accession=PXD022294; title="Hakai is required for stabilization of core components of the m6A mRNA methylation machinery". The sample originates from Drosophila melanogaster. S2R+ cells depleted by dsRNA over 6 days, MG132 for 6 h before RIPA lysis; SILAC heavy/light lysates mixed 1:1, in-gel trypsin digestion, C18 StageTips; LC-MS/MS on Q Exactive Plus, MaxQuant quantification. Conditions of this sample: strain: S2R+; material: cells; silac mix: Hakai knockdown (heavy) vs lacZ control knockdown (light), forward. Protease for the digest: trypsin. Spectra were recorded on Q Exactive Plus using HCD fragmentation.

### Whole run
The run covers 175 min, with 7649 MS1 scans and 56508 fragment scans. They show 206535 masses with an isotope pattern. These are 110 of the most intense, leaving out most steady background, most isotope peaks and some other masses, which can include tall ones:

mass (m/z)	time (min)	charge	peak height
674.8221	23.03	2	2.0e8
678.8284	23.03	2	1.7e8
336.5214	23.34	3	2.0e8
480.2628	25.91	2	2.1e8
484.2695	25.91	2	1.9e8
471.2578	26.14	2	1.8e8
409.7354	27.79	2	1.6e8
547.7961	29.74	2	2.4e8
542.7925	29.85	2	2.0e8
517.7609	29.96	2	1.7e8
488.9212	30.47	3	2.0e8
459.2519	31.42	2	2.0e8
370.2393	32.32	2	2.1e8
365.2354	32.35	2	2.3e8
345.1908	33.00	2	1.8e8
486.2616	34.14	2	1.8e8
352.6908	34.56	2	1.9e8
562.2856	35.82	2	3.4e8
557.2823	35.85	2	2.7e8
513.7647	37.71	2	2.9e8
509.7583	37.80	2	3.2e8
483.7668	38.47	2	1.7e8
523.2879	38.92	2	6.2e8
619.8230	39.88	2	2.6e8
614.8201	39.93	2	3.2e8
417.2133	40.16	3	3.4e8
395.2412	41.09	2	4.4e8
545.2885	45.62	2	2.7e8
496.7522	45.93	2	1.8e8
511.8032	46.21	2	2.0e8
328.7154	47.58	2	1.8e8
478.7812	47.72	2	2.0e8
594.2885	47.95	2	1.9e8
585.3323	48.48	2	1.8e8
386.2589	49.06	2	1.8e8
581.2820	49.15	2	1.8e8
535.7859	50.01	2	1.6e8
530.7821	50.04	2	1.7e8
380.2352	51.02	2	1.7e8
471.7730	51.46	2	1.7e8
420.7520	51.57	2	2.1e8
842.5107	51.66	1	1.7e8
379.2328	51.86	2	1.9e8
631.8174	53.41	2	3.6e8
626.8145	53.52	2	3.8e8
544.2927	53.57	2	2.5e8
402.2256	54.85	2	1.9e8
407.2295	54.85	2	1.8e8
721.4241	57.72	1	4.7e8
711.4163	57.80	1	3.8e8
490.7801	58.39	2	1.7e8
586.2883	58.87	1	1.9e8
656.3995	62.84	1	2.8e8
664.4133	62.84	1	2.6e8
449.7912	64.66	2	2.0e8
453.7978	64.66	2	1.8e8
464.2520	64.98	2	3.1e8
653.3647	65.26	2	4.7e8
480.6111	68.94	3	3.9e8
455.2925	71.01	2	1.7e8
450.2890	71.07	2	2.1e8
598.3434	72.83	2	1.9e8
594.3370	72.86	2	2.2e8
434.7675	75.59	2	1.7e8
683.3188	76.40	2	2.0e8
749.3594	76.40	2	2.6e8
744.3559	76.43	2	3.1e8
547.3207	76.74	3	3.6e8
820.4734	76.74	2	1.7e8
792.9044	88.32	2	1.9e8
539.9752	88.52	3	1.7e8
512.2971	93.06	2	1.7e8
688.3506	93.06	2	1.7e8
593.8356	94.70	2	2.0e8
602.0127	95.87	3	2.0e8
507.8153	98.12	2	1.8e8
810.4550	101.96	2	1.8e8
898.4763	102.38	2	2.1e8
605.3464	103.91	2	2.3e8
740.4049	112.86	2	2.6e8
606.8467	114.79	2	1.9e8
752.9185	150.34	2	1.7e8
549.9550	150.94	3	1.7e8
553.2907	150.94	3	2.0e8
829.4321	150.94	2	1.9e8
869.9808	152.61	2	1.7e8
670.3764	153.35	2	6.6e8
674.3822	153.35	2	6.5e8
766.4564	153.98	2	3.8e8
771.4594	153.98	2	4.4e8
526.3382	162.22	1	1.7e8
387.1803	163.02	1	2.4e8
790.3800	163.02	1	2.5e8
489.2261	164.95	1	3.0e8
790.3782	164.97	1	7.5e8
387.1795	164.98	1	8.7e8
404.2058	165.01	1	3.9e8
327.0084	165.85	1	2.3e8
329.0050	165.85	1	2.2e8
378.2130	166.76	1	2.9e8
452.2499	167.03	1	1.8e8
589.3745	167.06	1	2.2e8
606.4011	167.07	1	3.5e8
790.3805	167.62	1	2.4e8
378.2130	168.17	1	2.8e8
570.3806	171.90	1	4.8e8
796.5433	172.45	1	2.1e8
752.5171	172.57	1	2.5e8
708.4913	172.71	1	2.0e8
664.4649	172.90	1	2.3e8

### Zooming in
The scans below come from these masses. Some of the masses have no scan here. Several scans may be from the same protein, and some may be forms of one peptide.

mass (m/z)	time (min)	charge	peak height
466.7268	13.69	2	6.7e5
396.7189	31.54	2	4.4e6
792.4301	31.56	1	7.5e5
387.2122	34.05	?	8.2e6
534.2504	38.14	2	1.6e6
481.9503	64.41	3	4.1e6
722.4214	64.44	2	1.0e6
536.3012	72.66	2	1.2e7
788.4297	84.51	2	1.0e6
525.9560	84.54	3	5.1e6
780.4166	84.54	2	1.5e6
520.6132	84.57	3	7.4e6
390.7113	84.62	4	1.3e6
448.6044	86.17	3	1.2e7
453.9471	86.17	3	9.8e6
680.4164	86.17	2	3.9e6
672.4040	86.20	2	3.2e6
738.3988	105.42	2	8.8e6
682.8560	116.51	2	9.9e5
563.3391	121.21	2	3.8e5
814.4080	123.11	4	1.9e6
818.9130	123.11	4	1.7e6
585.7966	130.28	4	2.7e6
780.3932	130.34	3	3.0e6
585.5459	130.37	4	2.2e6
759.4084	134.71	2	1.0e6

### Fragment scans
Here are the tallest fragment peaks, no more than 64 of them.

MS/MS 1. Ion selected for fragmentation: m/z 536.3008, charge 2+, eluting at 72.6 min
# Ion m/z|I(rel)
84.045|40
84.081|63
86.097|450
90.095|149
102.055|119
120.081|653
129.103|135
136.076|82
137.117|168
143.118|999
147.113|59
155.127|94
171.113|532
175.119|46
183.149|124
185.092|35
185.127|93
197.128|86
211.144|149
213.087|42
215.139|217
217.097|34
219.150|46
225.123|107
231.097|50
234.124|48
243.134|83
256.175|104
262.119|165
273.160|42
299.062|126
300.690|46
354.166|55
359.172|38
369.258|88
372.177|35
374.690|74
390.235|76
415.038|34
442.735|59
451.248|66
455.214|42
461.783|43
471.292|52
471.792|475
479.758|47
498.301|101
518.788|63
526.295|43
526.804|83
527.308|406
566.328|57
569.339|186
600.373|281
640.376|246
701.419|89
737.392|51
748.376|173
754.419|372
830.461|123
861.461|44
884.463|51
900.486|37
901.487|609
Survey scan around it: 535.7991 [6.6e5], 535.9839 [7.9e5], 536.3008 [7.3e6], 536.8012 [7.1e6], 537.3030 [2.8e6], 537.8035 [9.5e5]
Interpretation: AVFNAAELTK[+8.0142]
Confidence: almost certain
Fragment assignments:
ion	m/z
a2	143.118
Imm-F	120.081
y8	901.487
b2	171.113
Imm-L/I	86.097
y7	754.419
y6	640.376
LT internal	215.139
y5	569.339
y1-H2O	137.117
FN internal	262.119
Imm-E	102.055
EL-H2O internal	225.123
y2	256.175
y4	498.301
y1	155.127
y3	369.258
LT-H2O internal	197.128
EL internal	243.134
y8(2+)	451.248
y8-NH3(2+)	442.735
y8-NH3	884.463
y7-NH3	737.392
FN-CO internal	234.124
Imm-E-H2O	84.045

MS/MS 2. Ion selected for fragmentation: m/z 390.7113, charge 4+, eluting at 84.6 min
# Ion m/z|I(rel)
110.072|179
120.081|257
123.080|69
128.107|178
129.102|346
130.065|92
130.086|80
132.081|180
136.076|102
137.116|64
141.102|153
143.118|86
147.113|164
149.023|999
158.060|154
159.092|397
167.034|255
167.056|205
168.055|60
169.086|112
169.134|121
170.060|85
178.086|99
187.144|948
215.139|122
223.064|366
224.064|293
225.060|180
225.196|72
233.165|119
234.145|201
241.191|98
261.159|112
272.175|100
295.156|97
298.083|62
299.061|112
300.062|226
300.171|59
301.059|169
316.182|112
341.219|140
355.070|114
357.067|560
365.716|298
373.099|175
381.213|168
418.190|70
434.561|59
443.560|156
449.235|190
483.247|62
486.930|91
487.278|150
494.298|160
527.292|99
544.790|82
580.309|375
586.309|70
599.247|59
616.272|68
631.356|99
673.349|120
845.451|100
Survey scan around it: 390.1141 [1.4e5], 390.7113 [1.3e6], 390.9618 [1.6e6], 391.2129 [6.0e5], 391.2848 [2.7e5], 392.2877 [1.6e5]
Interpretation: TLWADKDVHIFSK
Confidence: almost certain
Fragment assignments:
ion	m/z
a2	187.144
Imm-W	159.092
y10(2+)	580.309
y1-H2O	129.102
y6(2+)	365.716
Imm-F	120.081
y2	234.145
y11(3+)	449.235
Imm-H	110.072
y3	381.213
y1	147.113
y4	494.298
y8(2+)	487.278
b2	215.139
y11(2+)	673.349
y5(2+)	316.182
y7	845.451
y5	631.356
y12(3+)	486.930
y9(2+)	544.790
y1-NH3	130.086

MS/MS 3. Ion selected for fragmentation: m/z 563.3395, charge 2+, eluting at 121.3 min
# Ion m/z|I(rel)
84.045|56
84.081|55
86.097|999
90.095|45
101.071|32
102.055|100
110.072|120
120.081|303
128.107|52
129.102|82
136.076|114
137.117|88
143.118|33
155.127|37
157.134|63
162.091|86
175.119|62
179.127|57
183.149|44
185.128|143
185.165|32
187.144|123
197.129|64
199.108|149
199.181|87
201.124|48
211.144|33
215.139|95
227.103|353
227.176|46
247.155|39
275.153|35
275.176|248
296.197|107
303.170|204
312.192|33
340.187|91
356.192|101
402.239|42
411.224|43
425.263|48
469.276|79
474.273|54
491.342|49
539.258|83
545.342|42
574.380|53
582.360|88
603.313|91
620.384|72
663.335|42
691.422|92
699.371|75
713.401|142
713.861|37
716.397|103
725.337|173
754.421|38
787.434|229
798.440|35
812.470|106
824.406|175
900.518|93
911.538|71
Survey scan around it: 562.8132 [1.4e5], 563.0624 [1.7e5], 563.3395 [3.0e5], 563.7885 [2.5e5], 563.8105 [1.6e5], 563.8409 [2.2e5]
Interpretation: LTVVMLLGGGR[+10.0083]
Confidence: almost certain
Fragment assignments:
ion	m/z
Imm-L/I	86.097
y1	185.128
y7	713.401
a2	187.144
b3-H2O	296.197
y8	812.470
y4	356.192
b2	215.139
y6	582.360
y5	469.276
y9	911.538
b2-H2O	197.129

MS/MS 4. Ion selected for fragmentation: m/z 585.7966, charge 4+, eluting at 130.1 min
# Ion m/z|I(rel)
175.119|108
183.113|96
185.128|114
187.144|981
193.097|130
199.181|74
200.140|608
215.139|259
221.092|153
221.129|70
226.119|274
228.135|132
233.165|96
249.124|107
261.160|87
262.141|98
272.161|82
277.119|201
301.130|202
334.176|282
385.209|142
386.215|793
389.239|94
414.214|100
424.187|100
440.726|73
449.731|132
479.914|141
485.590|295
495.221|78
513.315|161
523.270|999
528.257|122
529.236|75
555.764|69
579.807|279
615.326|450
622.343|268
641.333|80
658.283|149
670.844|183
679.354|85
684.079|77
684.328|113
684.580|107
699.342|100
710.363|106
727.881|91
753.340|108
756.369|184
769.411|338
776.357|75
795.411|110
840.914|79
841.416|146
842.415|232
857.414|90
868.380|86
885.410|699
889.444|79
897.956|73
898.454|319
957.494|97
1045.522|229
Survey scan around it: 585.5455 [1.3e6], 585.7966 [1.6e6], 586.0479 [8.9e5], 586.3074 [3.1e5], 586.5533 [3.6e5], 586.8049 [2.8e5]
Interpretation: NIYHIDEPQALFEFVHPNR selected as M+1
Confidence: almost certain
Fragment assignments:
ion	m/z
y4	523.270
y3	386.215
b7	885.410
a2	200.140
y10(2+)	615.326
y6	769.411
y7	898.454
y12(3+)	485.590
y9(2+)	579.807
PQ internal	226.119
y5	622.343
y8	1045.522
YH internal	301.130
FE internal	277.119
b6	756.369
y11-NH3(2+)	670.844
y14-H2O(2+)+i	841.416
y6(2+)	385.209
b2	228.135
y7(2+)	449.731
b4	528.257
AL internal	185.128
y1	175.119
FE-CO internal	249.124
IYH internal	414.214
FEF internal	424.187
y4(2+)	262.141
LF-CO internal	233.165
y12(2+)	727.881
a7	857.414
LF internal	261.160
b7-NH3	868.380
y11(2+)	679.354
y14-H2O(2+)	840.914
HIDE internal	495.221
y7-H2O(2+)	440.726
b9(2+)	555.764

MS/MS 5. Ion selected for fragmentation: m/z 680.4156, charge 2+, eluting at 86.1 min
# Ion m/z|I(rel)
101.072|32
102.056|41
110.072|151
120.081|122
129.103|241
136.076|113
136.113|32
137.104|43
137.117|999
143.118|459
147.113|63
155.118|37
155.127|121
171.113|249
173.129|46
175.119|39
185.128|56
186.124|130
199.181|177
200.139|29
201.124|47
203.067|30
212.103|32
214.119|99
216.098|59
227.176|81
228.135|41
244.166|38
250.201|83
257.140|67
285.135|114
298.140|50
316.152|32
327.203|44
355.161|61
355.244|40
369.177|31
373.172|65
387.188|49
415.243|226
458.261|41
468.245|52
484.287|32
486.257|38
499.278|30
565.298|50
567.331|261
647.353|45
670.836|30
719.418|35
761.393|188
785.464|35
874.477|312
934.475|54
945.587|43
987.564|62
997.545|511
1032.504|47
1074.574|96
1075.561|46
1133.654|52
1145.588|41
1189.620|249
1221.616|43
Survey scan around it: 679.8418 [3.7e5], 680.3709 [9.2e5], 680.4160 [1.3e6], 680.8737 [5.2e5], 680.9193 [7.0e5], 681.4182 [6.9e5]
Interpretation: LLK[+8.0142]PDGISIPYK[+8.0142]
Confidence: about even
Fragment assignments:
ion	m/z
y1-H2O	137.117
y9	997.545
y10(2+)	567.331
y3	415.243
a2	199.181
y1	155.127
Imm-Y	136.076
b2	227.176
DGIS internal	373.172
y10	1133.654
b9	945.587
y7	785.464
y9(2+)	499.278

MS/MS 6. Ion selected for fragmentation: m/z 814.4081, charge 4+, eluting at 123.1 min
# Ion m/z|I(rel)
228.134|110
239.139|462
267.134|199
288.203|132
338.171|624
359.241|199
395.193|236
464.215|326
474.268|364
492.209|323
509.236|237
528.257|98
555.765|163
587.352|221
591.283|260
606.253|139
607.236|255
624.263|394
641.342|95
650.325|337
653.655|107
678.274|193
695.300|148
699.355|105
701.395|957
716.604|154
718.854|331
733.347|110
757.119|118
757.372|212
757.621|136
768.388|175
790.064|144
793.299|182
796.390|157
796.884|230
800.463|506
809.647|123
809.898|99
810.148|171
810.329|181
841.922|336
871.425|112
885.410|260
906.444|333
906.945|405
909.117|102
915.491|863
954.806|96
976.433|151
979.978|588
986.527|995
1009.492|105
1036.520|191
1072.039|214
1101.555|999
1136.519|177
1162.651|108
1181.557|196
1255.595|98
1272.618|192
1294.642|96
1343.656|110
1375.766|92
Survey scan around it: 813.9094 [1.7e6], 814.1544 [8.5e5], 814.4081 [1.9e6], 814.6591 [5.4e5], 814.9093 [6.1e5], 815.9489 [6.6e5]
Interpretation: NIYHIDEPQALFEFVHPNRAENIDNTR selected as M+2
Confidence: almost certain
Fragment assignments:
ion	m/z
y16(2+)	979.978
y15(2+)+i	906.945
y11(2+)	650.325
y14(2+)	841.922
y15(2+)	906.444
y12(2+)	718.854
b7	885.410
b10(2+)	591.283
y18(2+)	1072.039
y25(4+)+i	757.372
b10	1181.557
y17(2+)	1036.520
y13(2+)	768.388
precursor-NH3(4+)+2i	810.148
b9(2+)	555.765
y20(3+)	790.064
y25(4+)+2i	757.621
precursor-NH3(4+)	809.647
y25(4+)	757.119
y22(3+)	871.425
b2	228.134
y16(3+)	653.655
y23(3+)	909.117
precursor-NH3(4+)+i	809.898
b4	528.257
y24(3+)	954.806
b11	1294.642
b5	641.342

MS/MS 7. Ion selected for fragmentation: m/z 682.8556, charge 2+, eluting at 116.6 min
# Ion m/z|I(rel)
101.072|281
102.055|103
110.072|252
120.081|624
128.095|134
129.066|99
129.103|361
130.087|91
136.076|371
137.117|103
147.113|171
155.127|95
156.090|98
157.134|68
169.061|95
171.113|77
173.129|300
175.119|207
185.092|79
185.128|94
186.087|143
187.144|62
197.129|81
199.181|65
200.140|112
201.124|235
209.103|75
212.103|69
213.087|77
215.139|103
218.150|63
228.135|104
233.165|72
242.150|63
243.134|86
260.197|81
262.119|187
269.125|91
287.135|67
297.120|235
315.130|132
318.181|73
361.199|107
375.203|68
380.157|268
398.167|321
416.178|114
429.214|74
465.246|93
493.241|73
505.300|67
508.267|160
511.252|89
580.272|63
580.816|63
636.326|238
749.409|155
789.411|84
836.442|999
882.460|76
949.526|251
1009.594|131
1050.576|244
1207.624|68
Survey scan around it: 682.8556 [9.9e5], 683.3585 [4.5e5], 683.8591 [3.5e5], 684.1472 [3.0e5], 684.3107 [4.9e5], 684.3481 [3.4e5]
Interpretation: EGQTISIQFWR
Confidence: almost certain
Fragment assignments:
ion	m/z
y6	836.442
Imm-F	120.081
b4-H2O	398.167
IS-CO internal	173.129
Imm-Q	101.072
y7	949.526
y8	1050.576
y4	636.326
IS internal	201.124
b3-H2O	297.120
y1	175.119
y3	508.267
y5	749.409
GQ internal	186.087
b3	315.130
b4	416.178
y2	361.199
TI internal	215.139
a1	102.055
b2-H2O	169.061
b5-H2O	511.252
TI-H2O internal	197.129
a3	287.135
y9-H2O(2+)	580.816
IQ internal	242.150
TI-CO internal	187.144

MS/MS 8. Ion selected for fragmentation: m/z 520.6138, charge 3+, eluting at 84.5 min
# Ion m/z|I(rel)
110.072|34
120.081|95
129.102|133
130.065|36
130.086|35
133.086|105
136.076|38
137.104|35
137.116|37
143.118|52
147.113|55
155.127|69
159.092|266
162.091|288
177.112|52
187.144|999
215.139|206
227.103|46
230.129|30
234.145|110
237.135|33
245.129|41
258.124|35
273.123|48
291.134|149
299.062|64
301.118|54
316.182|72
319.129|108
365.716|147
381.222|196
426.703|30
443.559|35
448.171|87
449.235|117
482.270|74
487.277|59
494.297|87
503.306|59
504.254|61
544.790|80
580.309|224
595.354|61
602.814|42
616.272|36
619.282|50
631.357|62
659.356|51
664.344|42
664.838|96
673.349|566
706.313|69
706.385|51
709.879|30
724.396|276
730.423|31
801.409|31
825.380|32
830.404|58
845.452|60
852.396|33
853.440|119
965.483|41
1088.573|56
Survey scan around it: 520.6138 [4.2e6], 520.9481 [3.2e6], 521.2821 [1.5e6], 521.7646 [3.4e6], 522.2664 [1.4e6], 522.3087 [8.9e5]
The same neutral mass as scan 2, at another charge and at about the same time. Recurring here: that scan's y5(2+), y6(2+), y7, y8(2+), y9(2+), y10(2+), y11(2+) and y11(3+).
Interpretation: TLWADKDVHIFSK
Confidence: almost certain
Fragment assignments:
ion	m/z
a2	187.144
y11(2+)	673.349
Imm-W	159.092
y10(2+)	580.309
b2	215.139
y6(2+)	365.716
y1-H2O	129.102
y11(3+)	449.235
y2	234.145
y11-NH3(2+)	664.838
Imm-F	120.081
y4	494.297
y9(2+)	544.790
y5(2+)	316.182
y5	631.357
y7	845.452
y8(2+)	487.277
b7	830.404
y9	1088.573
y1	147.113
y11-H2O(2+)	664.344
WA internal	258.124
y1-NH3	130.086
Imm-H	110.072
VH internal	237.135
y6	730.423
WA-CO internal	230.129

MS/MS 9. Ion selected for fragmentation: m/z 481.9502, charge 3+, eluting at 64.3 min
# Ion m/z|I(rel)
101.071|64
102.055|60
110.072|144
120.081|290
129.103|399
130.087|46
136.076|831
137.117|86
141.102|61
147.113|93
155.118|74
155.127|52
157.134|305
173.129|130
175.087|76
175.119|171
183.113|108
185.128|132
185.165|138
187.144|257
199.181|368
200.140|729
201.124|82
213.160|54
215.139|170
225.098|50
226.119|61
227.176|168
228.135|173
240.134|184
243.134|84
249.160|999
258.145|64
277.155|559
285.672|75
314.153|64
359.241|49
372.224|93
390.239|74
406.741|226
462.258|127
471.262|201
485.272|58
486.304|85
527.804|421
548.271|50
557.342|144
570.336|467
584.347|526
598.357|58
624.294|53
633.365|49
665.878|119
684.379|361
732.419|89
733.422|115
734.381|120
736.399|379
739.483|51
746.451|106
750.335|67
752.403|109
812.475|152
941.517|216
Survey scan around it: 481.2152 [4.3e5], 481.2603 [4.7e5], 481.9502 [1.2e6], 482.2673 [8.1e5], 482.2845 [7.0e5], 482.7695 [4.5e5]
Interpretation: LYIIEKNPNAIR
Confidence: almost certain
Fragment assignments:
ion	m/z
a2	249.160
Imm-Y	136.076
b2	277.155
y10(2+)	584.347
y5	570.336
y9(2+)	527.804
II-CO internal	199.181
y6	684.379
AI-CO internal	157.134
y7(2+)	406.741
y8	941.517
y8(2+)	471.262
EK-H2O internal	240.134
y1	175.119
IE-CO internal	215.139
II internal	227.176
y7	812.475
AI internal	185.128
y8-H2O(2+)	462.258
y11(2+)	665.878
b3-H2O	372.224
IE internal	243.134
y5(2+)	285.672
b3	390.239
EK internal	258.145
Imm-E	102.055
IEKN internal	485.272
y3	359.241

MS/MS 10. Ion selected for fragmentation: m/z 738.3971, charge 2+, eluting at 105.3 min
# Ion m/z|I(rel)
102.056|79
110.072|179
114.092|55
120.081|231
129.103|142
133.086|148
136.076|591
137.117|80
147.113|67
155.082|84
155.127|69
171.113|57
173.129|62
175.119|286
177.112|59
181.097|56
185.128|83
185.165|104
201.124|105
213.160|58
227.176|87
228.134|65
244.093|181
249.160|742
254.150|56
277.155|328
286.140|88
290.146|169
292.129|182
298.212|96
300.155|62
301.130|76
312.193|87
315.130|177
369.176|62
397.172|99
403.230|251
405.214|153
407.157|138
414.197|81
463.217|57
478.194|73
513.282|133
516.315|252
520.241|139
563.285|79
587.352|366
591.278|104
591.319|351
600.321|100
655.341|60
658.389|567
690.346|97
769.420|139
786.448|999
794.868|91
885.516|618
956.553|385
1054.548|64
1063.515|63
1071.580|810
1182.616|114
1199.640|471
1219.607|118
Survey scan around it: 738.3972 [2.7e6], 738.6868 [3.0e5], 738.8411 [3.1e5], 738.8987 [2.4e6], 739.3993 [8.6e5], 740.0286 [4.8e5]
Interpretation: LYQDAVQAALLDR
Confidence: almost certain
Fragment assignments:
ion	m/z
y7	786.448
y10	1071.580
a2	249.160
y8	885.516
Imm-Y	136.076
y6	658.389
y11	1199.640
y9	956.553
y5	587.352
y11-H2O(2+)	591.319
b2	277.155
y1	175.119
y4	516.315
y3	403.230
YQ internal	292.129
QD internal	244.093
QDA internal	315.130
y2	290.146
b3	405.214
b4	520.241
y7-NH3	769.420
YQD internal	407.157
y11-NH3	1182.616
b5	591.278
y11(2+)	600.321
b6	690.346
ALL internal	298.212
DAV internal	286.140
LL internal	227.176
AL internal	185.128
QDAV internal	414.197
a5	563.285
YQDA internal	478.194
VQ internal	228.134
y10-NH3	1054.548
AV internal	171.113

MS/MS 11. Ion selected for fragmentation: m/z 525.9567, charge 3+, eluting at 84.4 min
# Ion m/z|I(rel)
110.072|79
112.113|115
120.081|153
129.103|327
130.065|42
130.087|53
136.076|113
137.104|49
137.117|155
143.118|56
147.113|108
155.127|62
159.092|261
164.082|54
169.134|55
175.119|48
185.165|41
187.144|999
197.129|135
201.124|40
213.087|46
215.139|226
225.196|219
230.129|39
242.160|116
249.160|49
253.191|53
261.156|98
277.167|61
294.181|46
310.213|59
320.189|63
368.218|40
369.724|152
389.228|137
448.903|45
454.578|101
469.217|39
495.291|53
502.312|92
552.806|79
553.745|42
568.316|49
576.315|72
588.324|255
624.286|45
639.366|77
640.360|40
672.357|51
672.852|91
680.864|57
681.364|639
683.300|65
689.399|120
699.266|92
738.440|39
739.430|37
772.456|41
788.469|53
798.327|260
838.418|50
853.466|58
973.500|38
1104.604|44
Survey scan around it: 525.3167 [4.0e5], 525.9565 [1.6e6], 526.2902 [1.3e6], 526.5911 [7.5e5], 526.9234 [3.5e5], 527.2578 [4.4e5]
Against scan 8, this peptide measures about 16.03 Da heavier. Recurring here: that scan's b2. Moved by the same mass, divided by the ion's charge: scan 8's y8(2+) to 495.291, y9 to 1104.604, y9(2+) to 552.806, y10(2+) to 588.324, y11(2+) to 681.364.
Interpretation: TLWADK[+8.0142]DVHIFSK[+8.0142]
Confidence: almost certain
Fragment assignments:
ion	m/z
a2	187.144
y11(2+)	681.364
Imm-W	159.092
y10(2+)	588.324
b2	215.139
y1-H2O	137.117
Imm-F	120.081
y6(2+)	369.724
y3	389.228
b2-H2O	197.129
y2	242.160
y11(3+)	454.578
y4	502.312
y11-NH3(2+)	672.852
Imm-H	110.072
y9(2+)	552.806
y5	639.366
y5(2+)	320.189
y1	155.127
y7	853.466
y8(2+)	495.291
y11-H2O(2+)	672.357
b7	838.418
y9	1104.604
y6	738.440

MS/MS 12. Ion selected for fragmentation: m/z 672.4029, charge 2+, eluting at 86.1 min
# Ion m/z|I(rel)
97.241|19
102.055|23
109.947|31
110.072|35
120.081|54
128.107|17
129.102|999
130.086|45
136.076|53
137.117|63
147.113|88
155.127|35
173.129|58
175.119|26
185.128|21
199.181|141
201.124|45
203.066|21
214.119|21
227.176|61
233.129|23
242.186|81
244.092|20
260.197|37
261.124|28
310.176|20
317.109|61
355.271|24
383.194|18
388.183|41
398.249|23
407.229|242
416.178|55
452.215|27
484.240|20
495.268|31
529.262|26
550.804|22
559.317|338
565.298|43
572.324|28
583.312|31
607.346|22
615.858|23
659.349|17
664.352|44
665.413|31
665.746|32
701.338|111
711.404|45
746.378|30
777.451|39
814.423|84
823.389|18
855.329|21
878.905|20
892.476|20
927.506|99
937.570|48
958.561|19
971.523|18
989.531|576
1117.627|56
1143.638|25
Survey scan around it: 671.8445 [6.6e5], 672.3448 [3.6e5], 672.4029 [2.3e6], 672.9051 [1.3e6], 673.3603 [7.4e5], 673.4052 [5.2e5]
Interpretation: LLKPDGISIPYK
Confidence: almost certain
Fragment assignments:
ion	m/z
y1-H2O	129.102
y9	989.531
y10(2+)	559.317
y3	407.229
a2	199.181
y1	147.113
LK internal	242.186
b2	227.176
IS-CO internal	173.129
y10	1117.627
Imm-Y	136.076
b9	937.570
y1-NH3	130.086
IS internal	201.124
y7	777.451
y9(2+)	495.268
PDGISI internal	583.312
PY internal	261.124
b3	355.271
PY-CO internal	233.129
y11(2+)	615.858
y5	607.346
y10-NH3(2+)	550.804
y2	310.176
y8	892.476
PDGI internal	383.194
y9-H2O	971.523

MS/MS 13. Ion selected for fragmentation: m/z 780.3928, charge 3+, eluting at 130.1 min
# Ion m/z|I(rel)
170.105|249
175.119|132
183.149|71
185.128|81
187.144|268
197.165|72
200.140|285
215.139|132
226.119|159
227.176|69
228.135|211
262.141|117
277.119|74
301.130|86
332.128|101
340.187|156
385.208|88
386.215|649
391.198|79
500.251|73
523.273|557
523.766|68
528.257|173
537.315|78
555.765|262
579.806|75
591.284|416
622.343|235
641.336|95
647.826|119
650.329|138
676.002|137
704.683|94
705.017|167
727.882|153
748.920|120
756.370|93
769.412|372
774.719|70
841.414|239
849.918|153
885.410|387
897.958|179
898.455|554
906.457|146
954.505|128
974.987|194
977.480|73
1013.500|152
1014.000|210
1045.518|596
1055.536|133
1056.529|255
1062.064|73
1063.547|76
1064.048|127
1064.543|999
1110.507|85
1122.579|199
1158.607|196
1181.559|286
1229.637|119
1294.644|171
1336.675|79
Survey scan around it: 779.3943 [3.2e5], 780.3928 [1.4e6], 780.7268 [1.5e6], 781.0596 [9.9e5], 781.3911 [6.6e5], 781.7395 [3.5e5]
Interpretation: NIYHIDEPQALFEFVHPNR
Confidence: almost certain
Fragment assignments:
ion	m/z
y3	386.215
y8	1045.518
y4	523.273
y7	898.455
b10(2+)	591.284
b7	885.410
y6	769.412
b10	1181.559
a2	200.140
b9(2+)	555.765
y17(2+)	1056.529
y5	622.343
b2	228.135
y9	1158.607
y16(2+)	974.987
b4	528.257
b11	1294.644
y17(3+)+i	705.017
PQ internal	226.119
y14(2+)	849.918
y12(2+)	727.882
y15(2+)	906.457
y16(3+)	650.329
y1	175.119
b11(2+)	647.826
y10	1229.637
y4(2+)	262.141
b5	641.336
y17(3+)	704.683
b6	756.370
y6(2+)	385.208
YH internal	301.130
AL internal	185.128
b3	391.198
y9(2+)	579.806
FE internal	277.119
b16(2+)	977.480
precursor-NH3(3+)	774.719

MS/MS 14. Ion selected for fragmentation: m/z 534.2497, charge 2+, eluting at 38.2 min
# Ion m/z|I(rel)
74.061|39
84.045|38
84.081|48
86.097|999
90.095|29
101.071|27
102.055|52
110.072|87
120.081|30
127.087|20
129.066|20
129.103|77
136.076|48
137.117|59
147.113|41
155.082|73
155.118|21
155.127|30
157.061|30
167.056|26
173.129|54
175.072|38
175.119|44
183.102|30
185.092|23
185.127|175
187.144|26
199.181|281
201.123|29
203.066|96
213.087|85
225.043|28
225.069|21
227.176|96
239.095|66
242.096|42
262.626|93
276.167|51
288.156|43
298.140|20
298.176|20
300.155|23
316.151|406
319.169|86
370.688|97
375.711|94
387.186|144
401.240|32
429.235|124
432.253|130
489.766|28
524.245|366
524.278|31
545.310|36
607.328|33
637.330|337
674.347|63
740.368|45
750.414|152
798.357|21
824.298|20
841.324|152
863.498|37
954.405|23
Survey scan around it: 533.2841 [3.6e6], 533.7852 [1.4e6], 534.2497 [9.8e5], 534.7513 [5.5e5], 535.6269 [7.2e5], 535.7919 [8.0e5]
Interpretation: LINDNC[+125.0477]DK[+8.0142]
Confidence: about even
Fragment assignments:
ion	m/z
Imm-L/I	86.097
a2	199.181
y6	841.324
b2	227.176
y1-H2O	137.117
y1	155.127
y7	954.405
y6-NH3	824.298

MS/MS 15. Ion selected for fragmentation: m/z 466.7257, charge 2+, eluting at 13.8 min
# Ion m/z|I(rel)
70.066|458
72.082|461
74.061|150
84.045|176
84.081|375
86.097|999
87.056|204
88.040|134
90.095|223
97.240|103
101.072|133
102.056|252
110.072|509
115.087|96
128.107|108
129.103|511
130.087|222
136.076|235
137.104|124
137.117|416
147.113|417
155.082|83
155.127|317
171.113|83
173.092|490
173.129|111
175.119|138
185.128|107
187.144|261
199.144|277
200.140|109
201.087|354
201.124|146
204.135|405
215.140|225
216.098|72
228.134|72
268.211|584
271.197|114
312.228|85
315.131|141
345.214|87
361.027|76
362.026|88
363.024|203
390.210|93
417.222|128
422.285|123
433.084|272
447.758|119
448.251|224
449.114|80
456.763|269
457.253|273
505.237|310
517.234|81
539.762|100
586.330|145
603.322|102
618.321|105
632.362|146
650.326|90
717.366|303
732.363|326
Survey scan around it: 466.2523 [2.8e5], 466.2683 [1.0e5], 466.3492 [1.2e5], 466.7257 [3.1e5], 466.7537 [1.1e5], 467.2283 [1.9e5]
Interpretation: AENIDNTR
Confidence: more likely than not
Fragment assignments:
ion	m/z
Imm-L/I	86.097
a2	173.092
b2	201.087
y6	732.363
y4	505.237
Imm-E	102.056
Imm-N	87.056
Imm-E-H2O	84.045
Imm-T	74.061
b3	315.131
y1	175.119
Imm-D	88.040
y5	618.321
y3	390.210

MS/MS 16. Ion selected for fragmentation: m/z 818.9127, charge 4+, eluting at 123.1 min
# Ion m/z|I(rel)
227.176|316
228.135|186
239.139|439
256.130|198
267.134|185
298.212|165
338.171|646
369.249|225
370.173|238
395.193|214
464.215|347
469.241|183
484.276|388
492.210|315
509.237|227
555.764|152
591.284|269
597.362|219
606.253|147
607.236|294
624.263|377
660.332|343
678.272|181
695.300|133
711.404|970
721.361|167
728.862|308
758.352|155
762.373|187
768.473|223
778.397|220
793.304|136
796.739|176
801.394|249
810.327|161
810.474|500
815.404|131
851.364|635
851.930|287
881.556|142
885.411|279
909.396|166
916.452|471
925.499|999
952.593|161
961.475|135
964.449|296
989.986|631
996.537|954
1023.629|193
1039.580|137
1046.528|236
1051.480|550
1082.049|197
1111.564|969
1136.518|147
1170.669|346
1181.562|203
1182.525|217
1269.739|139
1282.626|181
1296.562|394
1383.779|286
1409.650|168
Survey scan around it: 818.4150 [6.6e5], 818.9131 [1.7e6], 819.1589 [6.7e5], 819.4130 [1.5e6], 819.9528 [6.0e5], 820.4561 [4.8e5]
Against scan 13, the neutral mass is about 933.47 Da heavier. The peaks in common include scan 13's b2, b7, b9(2+), b10 and b10(2+). Shifted by that mass, divided by the ion's charge: that scan's y4(2+) to 728.862 (y12(2+) here), y6(2+) to 851.930 (y14(2+) here), y9(2+) to 1046.528 (y17(2+) here), y16(3+) to 961.475 (y24(3+) here).
Interpretation: NIYHIDEPQALFEFVHPNR[+10.0083]AENIDNTR[+10.0083]
Confidence: highly likely
Fragment assignments:
ion	m/z
y16(2+)	989.986
y15(2+)	916.452
y11(2+)	660.332
y12(2+)	728.862
b8-H2O	964.449
y14(2+)	851.930
b7	885.411
b10(2+)	591.284
b6-NH3(2+)	370.173
y17(2+)	1046.528
y13(2+)	778.397
b10	1181.562
y18(2+)	1082.049
b2	228.135
y20(3+)	796.739
b12(2+)	721.361
b9(2+)	555.764
y24(3+)	961.475

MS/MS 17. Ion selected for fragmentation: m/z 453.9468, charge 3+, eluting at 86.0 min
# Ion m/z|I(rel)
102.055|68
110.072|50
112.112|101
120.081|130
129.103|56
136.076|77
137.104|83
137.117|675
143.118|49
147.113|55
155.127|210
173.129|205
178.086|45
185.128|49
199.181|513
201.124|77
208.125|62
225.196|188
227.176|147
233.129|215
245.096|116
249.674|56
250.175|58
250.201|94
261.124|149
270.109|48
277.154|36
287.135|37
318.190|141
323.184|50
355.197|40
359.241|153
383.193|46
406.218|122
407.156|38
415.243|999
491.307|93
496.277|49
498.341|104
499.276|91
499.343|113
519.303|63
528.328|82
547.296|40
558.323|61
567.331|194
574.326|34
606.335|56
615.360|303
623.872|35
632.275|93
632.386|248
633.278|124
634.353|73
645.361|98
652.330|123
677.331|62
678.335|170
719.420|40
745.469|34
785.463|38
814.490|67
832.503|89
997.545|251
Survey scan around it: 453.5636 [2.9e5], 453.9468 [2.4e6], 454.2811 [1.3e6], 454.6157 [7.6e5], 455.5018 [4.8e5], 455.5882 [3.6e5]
Relative to scan 12, the neutral mass is about 16.03 Da heavier. Recurring here: scan 12's b2. Shifted by that mass, divided by the ion's charge: that scan's y10(2+) to 567.331, y11(2+) to 623.872.
Interpretation: LLK[+8.0142]PDGISIPYK[+8.0142]
Confidence: almost certain
Fragment assignments:
ion	m/z
y3	415.243
y1-H2O	137.117
a2	199.181
y5	615.360
y9	997.545
b6	632.386
PY-CO internal	233.129
y1	155.127
IS-CO internal	173.129
y10(2+)	567.331
PY internal	261.124
b2	227.176
y2	318.190
K[+8.0142]PDG internal	406.218
LK[+8.0142] internal	250.201
y9(2+)	499.276
b8	832.503
y4	528.328
Imm-Y	136.076
IS internal	201.124
b8-H2O	814.490
y3(2+)	208.125
y10-H2O(2+)	558.323
PDG internal	270.109
PDGI internal	383.193
y7	785.463
y11(2+)	623.872
b7	745.469

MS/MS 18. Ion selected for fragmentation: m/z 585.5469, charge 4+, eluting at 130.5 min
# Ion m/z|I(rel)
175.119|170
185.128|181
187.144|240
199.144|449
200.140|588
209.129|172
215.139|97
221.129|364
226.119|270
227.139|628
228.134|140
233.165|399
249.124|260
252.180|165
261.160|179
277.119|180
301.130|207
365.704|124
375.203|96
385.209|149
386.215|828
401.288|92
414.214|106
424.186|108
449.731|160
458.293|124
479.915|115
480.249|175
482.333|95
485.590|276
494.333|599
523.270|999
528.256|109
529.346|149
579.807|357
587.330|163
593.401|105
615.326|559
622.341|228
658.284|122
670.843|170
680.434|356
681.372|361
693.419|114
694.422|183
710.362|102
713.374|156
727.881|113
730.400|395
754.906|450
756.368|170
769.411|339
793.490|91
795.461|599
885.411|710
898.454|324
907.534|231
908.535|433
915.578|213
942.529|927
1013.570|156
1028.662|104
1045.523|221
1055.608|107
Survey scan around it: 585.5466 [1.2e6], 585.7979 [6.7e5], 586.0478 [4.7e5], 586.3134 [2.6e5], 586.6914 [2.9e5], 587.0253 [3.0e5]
Same neutral mass as scan 13, in a different charge state and at about the same time. The peaks in common include scan 13's y4, y5, y6, y6(2+), y7, y8, y9(2+) and y12(2+).
Interpretation: NIYHIDEPQALFEFVHPNR
Confidence: almost certain
Fragment assignments:
ion	m/z
y4	523.270
y3	386.215
b7	885.411
a2	200.140
y10(2+)	615.326
y9(2+)	579.807
y6	769.411
y7	898.454
y12(3+)	485.590
y5	622.341
y8	1045.523
y1	175.119
y11-NH3(2+)	670.843
b6	756.368
y7(2+)	449.731
y6(2+)	385.209
b2	228.134
y12(2+)	727.881
b4	528.256
FEF internal	424.186
IYH internal	414.214

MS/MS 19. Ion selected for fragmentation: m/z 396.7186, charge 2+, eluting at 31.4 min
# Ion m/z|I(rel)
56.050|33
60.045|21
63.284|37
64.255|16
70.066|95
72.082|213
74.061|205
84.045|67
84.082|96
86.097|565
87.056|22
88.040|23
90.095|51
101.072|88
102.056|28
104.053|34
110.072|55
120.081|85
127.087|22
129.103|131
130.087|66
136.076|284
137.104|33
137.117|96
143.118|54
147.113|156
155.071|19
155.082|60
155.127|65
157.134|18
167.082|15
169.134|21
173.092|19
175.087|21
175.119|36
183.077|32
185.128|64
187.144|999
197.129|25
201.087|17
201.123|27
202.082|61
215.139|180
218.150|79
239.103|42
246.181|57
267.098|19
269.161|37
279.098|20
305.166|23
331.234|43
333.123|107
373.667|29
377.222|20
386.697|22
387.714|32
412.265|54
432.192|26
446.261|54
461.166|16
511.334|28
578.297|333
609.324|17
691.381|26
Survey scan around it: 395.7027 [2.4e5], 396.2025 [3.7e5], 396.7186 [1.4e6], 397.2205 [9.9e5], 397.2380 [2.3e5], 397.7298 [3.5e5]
Interpretation: TLSNMVK
Confidence: highly likely
Fragment assignments:
ion	m/z
a2	187.144
Imm-L/I	86.097
y5	578.297
Imm-V	72.082
a1	74.061
b2	215.139
y1	147.113
y1-H2O	129.103
SNM internal	333.123
Imm-K-NH3	84.082
y1-NH3	130.087
SN internal	202.082
y2	246.181
Imm-M	104.053
precursor-H2O(2+)	387.714
LS internal	201.123
y6	691.381
SNMV internal	432.192
b2-H2O	197.129
Imm-N	87.056
Imm-S	60.045
y3	377.222

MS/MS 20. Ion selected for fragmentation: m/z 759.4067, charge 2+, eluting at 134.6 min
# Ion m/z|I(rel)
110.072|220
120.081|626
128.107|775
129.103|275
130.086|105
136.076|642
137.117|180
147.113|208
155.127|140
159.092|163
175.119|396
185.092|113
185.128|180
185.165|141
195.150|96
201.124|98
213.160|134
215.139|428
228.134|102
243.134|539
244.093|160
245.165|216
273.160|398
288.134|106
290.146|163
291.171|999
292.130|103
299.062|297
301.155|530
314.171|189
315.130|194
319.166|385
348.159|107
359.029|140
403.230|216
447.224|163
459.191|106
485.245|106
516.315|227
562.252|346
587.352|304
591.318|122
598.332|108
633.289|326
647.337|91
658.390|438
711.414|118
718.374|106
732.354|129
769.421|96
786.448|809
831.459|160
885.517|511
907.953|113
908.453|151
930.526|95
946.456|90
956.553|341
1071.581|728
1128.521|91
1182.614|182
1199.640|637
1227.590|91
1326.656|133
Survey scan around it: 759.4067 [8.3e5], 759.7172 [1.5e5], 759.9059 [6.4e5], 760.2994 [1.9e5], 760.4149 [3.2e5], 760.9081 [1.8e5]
Relative to scan 10, this peptide measures about 42.02 Da heavier. Recurring here: that scan's y4, y5, y6, y7, y8, y9, y10 and y11. Shifted by that mass: scan 10's b2 to 319.166, b3 to 447.224, b4 to 562.252, b5 to 633.289, b6 to 732.354.
Interpretation: [+42.0106]-LYQDAVQAALLDR
Confidence: more likely than not
Fragment assignments:
ion	m/z
a2	291.171
y7	786.448
a1	128.107
y10	1071.581
Imm-Y	136.076
y11	1199.640
b2-H2O	301.155
y8	885.517
y6	658.390
y1	175.119
b2	319.166
b4	562.252
y9	956.553
b5	633.289
y5	587.352
y4	516.315
y3	403.230
QDA internal	315.130
y11-NH3	1182.614
AL internal	185.128
y2	290.146
b3	447.224
QD internal	244.093
b12-NH3	1326.656
b6	732.354
y11-H2O(2+)	591.318
YQ internal	292.130
VQ internal	228.134
y7-NH3	769.421

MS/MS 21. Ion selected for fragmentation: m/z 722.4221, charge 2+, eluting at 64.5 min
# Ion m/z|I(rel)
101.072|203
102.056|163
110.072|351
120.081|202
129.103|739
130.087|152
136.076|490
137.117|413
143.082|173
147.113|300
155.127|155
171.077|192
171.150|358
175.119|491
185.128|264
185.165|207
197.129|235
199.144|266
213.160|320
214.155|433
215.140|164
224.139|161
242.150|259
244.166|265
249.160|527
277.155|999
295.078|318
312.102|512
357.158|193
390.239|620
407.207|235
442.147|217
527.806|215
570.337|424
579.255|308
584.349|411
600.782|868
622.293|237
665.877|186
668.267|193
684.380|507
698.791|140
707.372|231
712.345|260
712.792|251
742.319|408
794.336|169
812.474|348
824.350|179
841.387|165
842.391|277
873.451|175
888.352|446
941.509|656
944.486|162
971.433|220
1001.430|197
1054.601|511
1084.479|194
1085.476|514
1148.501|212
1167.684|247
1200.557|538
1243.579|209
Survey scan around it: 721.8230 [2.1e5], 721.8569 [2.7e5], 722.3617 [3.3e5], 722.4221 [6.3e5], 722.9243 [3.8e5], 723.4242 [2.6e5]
The same neutral mass as scan 9, in a different charge state and at about the same time. The peaks in common include scan 9's b3, y1, y5, y6, y7, y9(2+), y10(2+) and y11(2+).
Interpretation: LYIIEKNPNAIR
Confidence: almost certain
Fragment assignments:
ion	m/z
b2	277.155
b3	390.239
a2	249.160
y9	1054.601
y6	684.380
y1	175.119
Imm-Y	136.076
y5	570.337
y10(2+)	584.349
y7	812.474
y10	1167.684
y9(2+)	527.806
y11(2+)	665.877
Imm-E	102.056

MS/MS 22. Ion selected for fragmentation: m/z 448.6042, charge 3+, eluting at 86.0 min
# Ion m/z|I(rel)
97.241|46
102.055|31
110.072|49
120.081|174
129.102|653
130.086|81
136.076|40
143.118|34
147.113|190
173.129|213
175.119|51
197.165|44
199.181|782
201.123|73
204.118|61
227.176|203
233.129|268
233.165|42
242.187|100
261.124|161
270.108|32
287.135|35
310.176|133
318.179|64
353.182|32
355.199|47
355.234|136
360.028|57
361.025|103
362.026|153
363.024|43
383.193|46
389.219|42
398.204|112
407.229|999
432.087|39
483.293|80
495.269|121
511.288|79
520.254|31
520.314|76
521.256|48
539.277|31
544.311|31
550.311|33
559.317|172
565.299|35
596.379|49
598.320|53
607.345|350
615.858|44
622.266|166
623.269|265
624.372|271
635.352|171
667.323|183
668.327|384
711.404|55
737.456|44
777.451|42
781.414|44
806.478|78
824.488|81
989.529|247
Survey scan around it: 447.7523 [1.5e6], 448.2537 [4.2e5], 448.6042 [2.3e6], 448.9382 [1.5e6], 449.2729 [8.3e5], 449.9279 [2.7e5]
The same neutral mass as scan 12, in a different charge state and at about the same time. The peaks in common include that scan's y2, y3, y5, y7, y9, y9(2+), y10(2+) and y11(2+).
Interpretation: LLKPDGISIPYK
Confidence: almost certain
Fragment assignments:
ion	m/z
y3	407.229
a2	199.181
y1-H2O	129.102
y5	607.345
b6	624.372
PY-CO internal	233.129
y9	989.529
IS-CO internal	173.129
b2	227.176
y1	147.113
y10(2+)	559.317
PY internal	261.124
y2	310.176
y9(2+)	495.269
KPDG internal	398.204
LK internal	242.187
b8	824.488
y1-NH3	130.086
b8-H2O	806.478
y4	520.314
IS internal	201.123
y3(2+)	204.118
a6	596.379
PDGI internal	383.193
b7	737.456
y11(2+)	615.858
y7	777.451
y3-H2O	389.219
Imm-Y	136.076
y10-H2O(2+)	550.311
PDG internal	270.108

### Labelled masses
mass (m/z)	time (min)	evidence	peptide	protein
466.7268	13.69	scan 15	AENIDNTR (uncertain)	csul, if the peptide is right
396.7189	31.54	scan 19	TLSNMVK	csul
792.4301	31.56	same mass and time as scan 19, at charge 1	TLSNMVK	csul
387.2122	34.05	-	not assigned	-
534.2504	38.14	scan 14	LINDNC[+125.0477]DK[+8.0142] (uncertain)	csul, if the peptide is right
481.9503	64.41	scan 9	LYIIEKNPNAIR	csul
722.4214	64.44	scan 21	LYIIEKNPNAIR	csul
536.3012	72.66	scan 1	AVFNAAELTK[+8.0142]	csul
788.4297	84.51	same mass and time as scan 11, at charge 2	TLWADK[+8.0142]DVHIFSK[+8.0142]	csul
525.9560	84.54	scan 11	TLWADK[+8.0142]DVHIFSK[+8.0142]	csul
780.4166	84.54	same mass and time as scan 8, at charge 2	TLWADKDVHIFSK	csul
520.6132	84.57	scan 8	TLWADKDVHIFSK	csul
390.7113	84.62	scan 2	TLWADKDVHIFSK	csul
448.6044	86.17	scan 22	LLKPDGISIPYK	csul
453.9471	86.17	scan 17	LLK[+8.0142]PDGISIPYK[+8.0142]	csul
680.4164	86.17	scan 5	LLK[+8.0142]PDGISIPYK[+8.0142] (uncertain)	csul, if the peptide is right
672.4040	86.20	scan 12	LLKPDGISIPYK	csul
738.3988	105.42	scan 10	LYQDAVQAALLDR	csul
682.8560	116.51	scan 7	EGQTISIQFWR	csul
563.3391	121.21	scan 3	LTVVMLLGGGR[+10.0083]	csul
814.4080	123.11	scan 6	NIYHIDEPQALFEFVHPNRAENIDNTR selected as M+2	csul
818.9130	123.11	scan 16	NIYHIDEPQALFEFVHPNR[+10.0083]AENIDNTR[+10.0083]	csul
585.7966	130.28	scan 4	NIYHIDEPQALFEFVHPNR selected as M+1	csul
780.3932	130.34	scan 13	NIYHIDEPQALFEFVHPNR	csul
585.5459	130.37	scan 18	NIYHIDEPQALFEFVHPNR	csul
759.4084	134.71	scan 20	[+42.0106]-LYQDAVQAALLDR (uncertain)	csul, if the peptide is right

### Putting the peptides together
- Scans 1, 2, 3, 4, 6, 7, 8, 9, 10, 11, 12, 13, 16, 17, 18, 19, 21 and 22: 10 peptides of Protein arginine N-methyltransferase 5 (csul, Q9U6Y9). These scans cover residues 312-324, 334-344, 350-359, 364-395, 433-444, 481-507 and 566-576 of its 610 residues. Scans 5, 14, 15 and 20 may belong here too.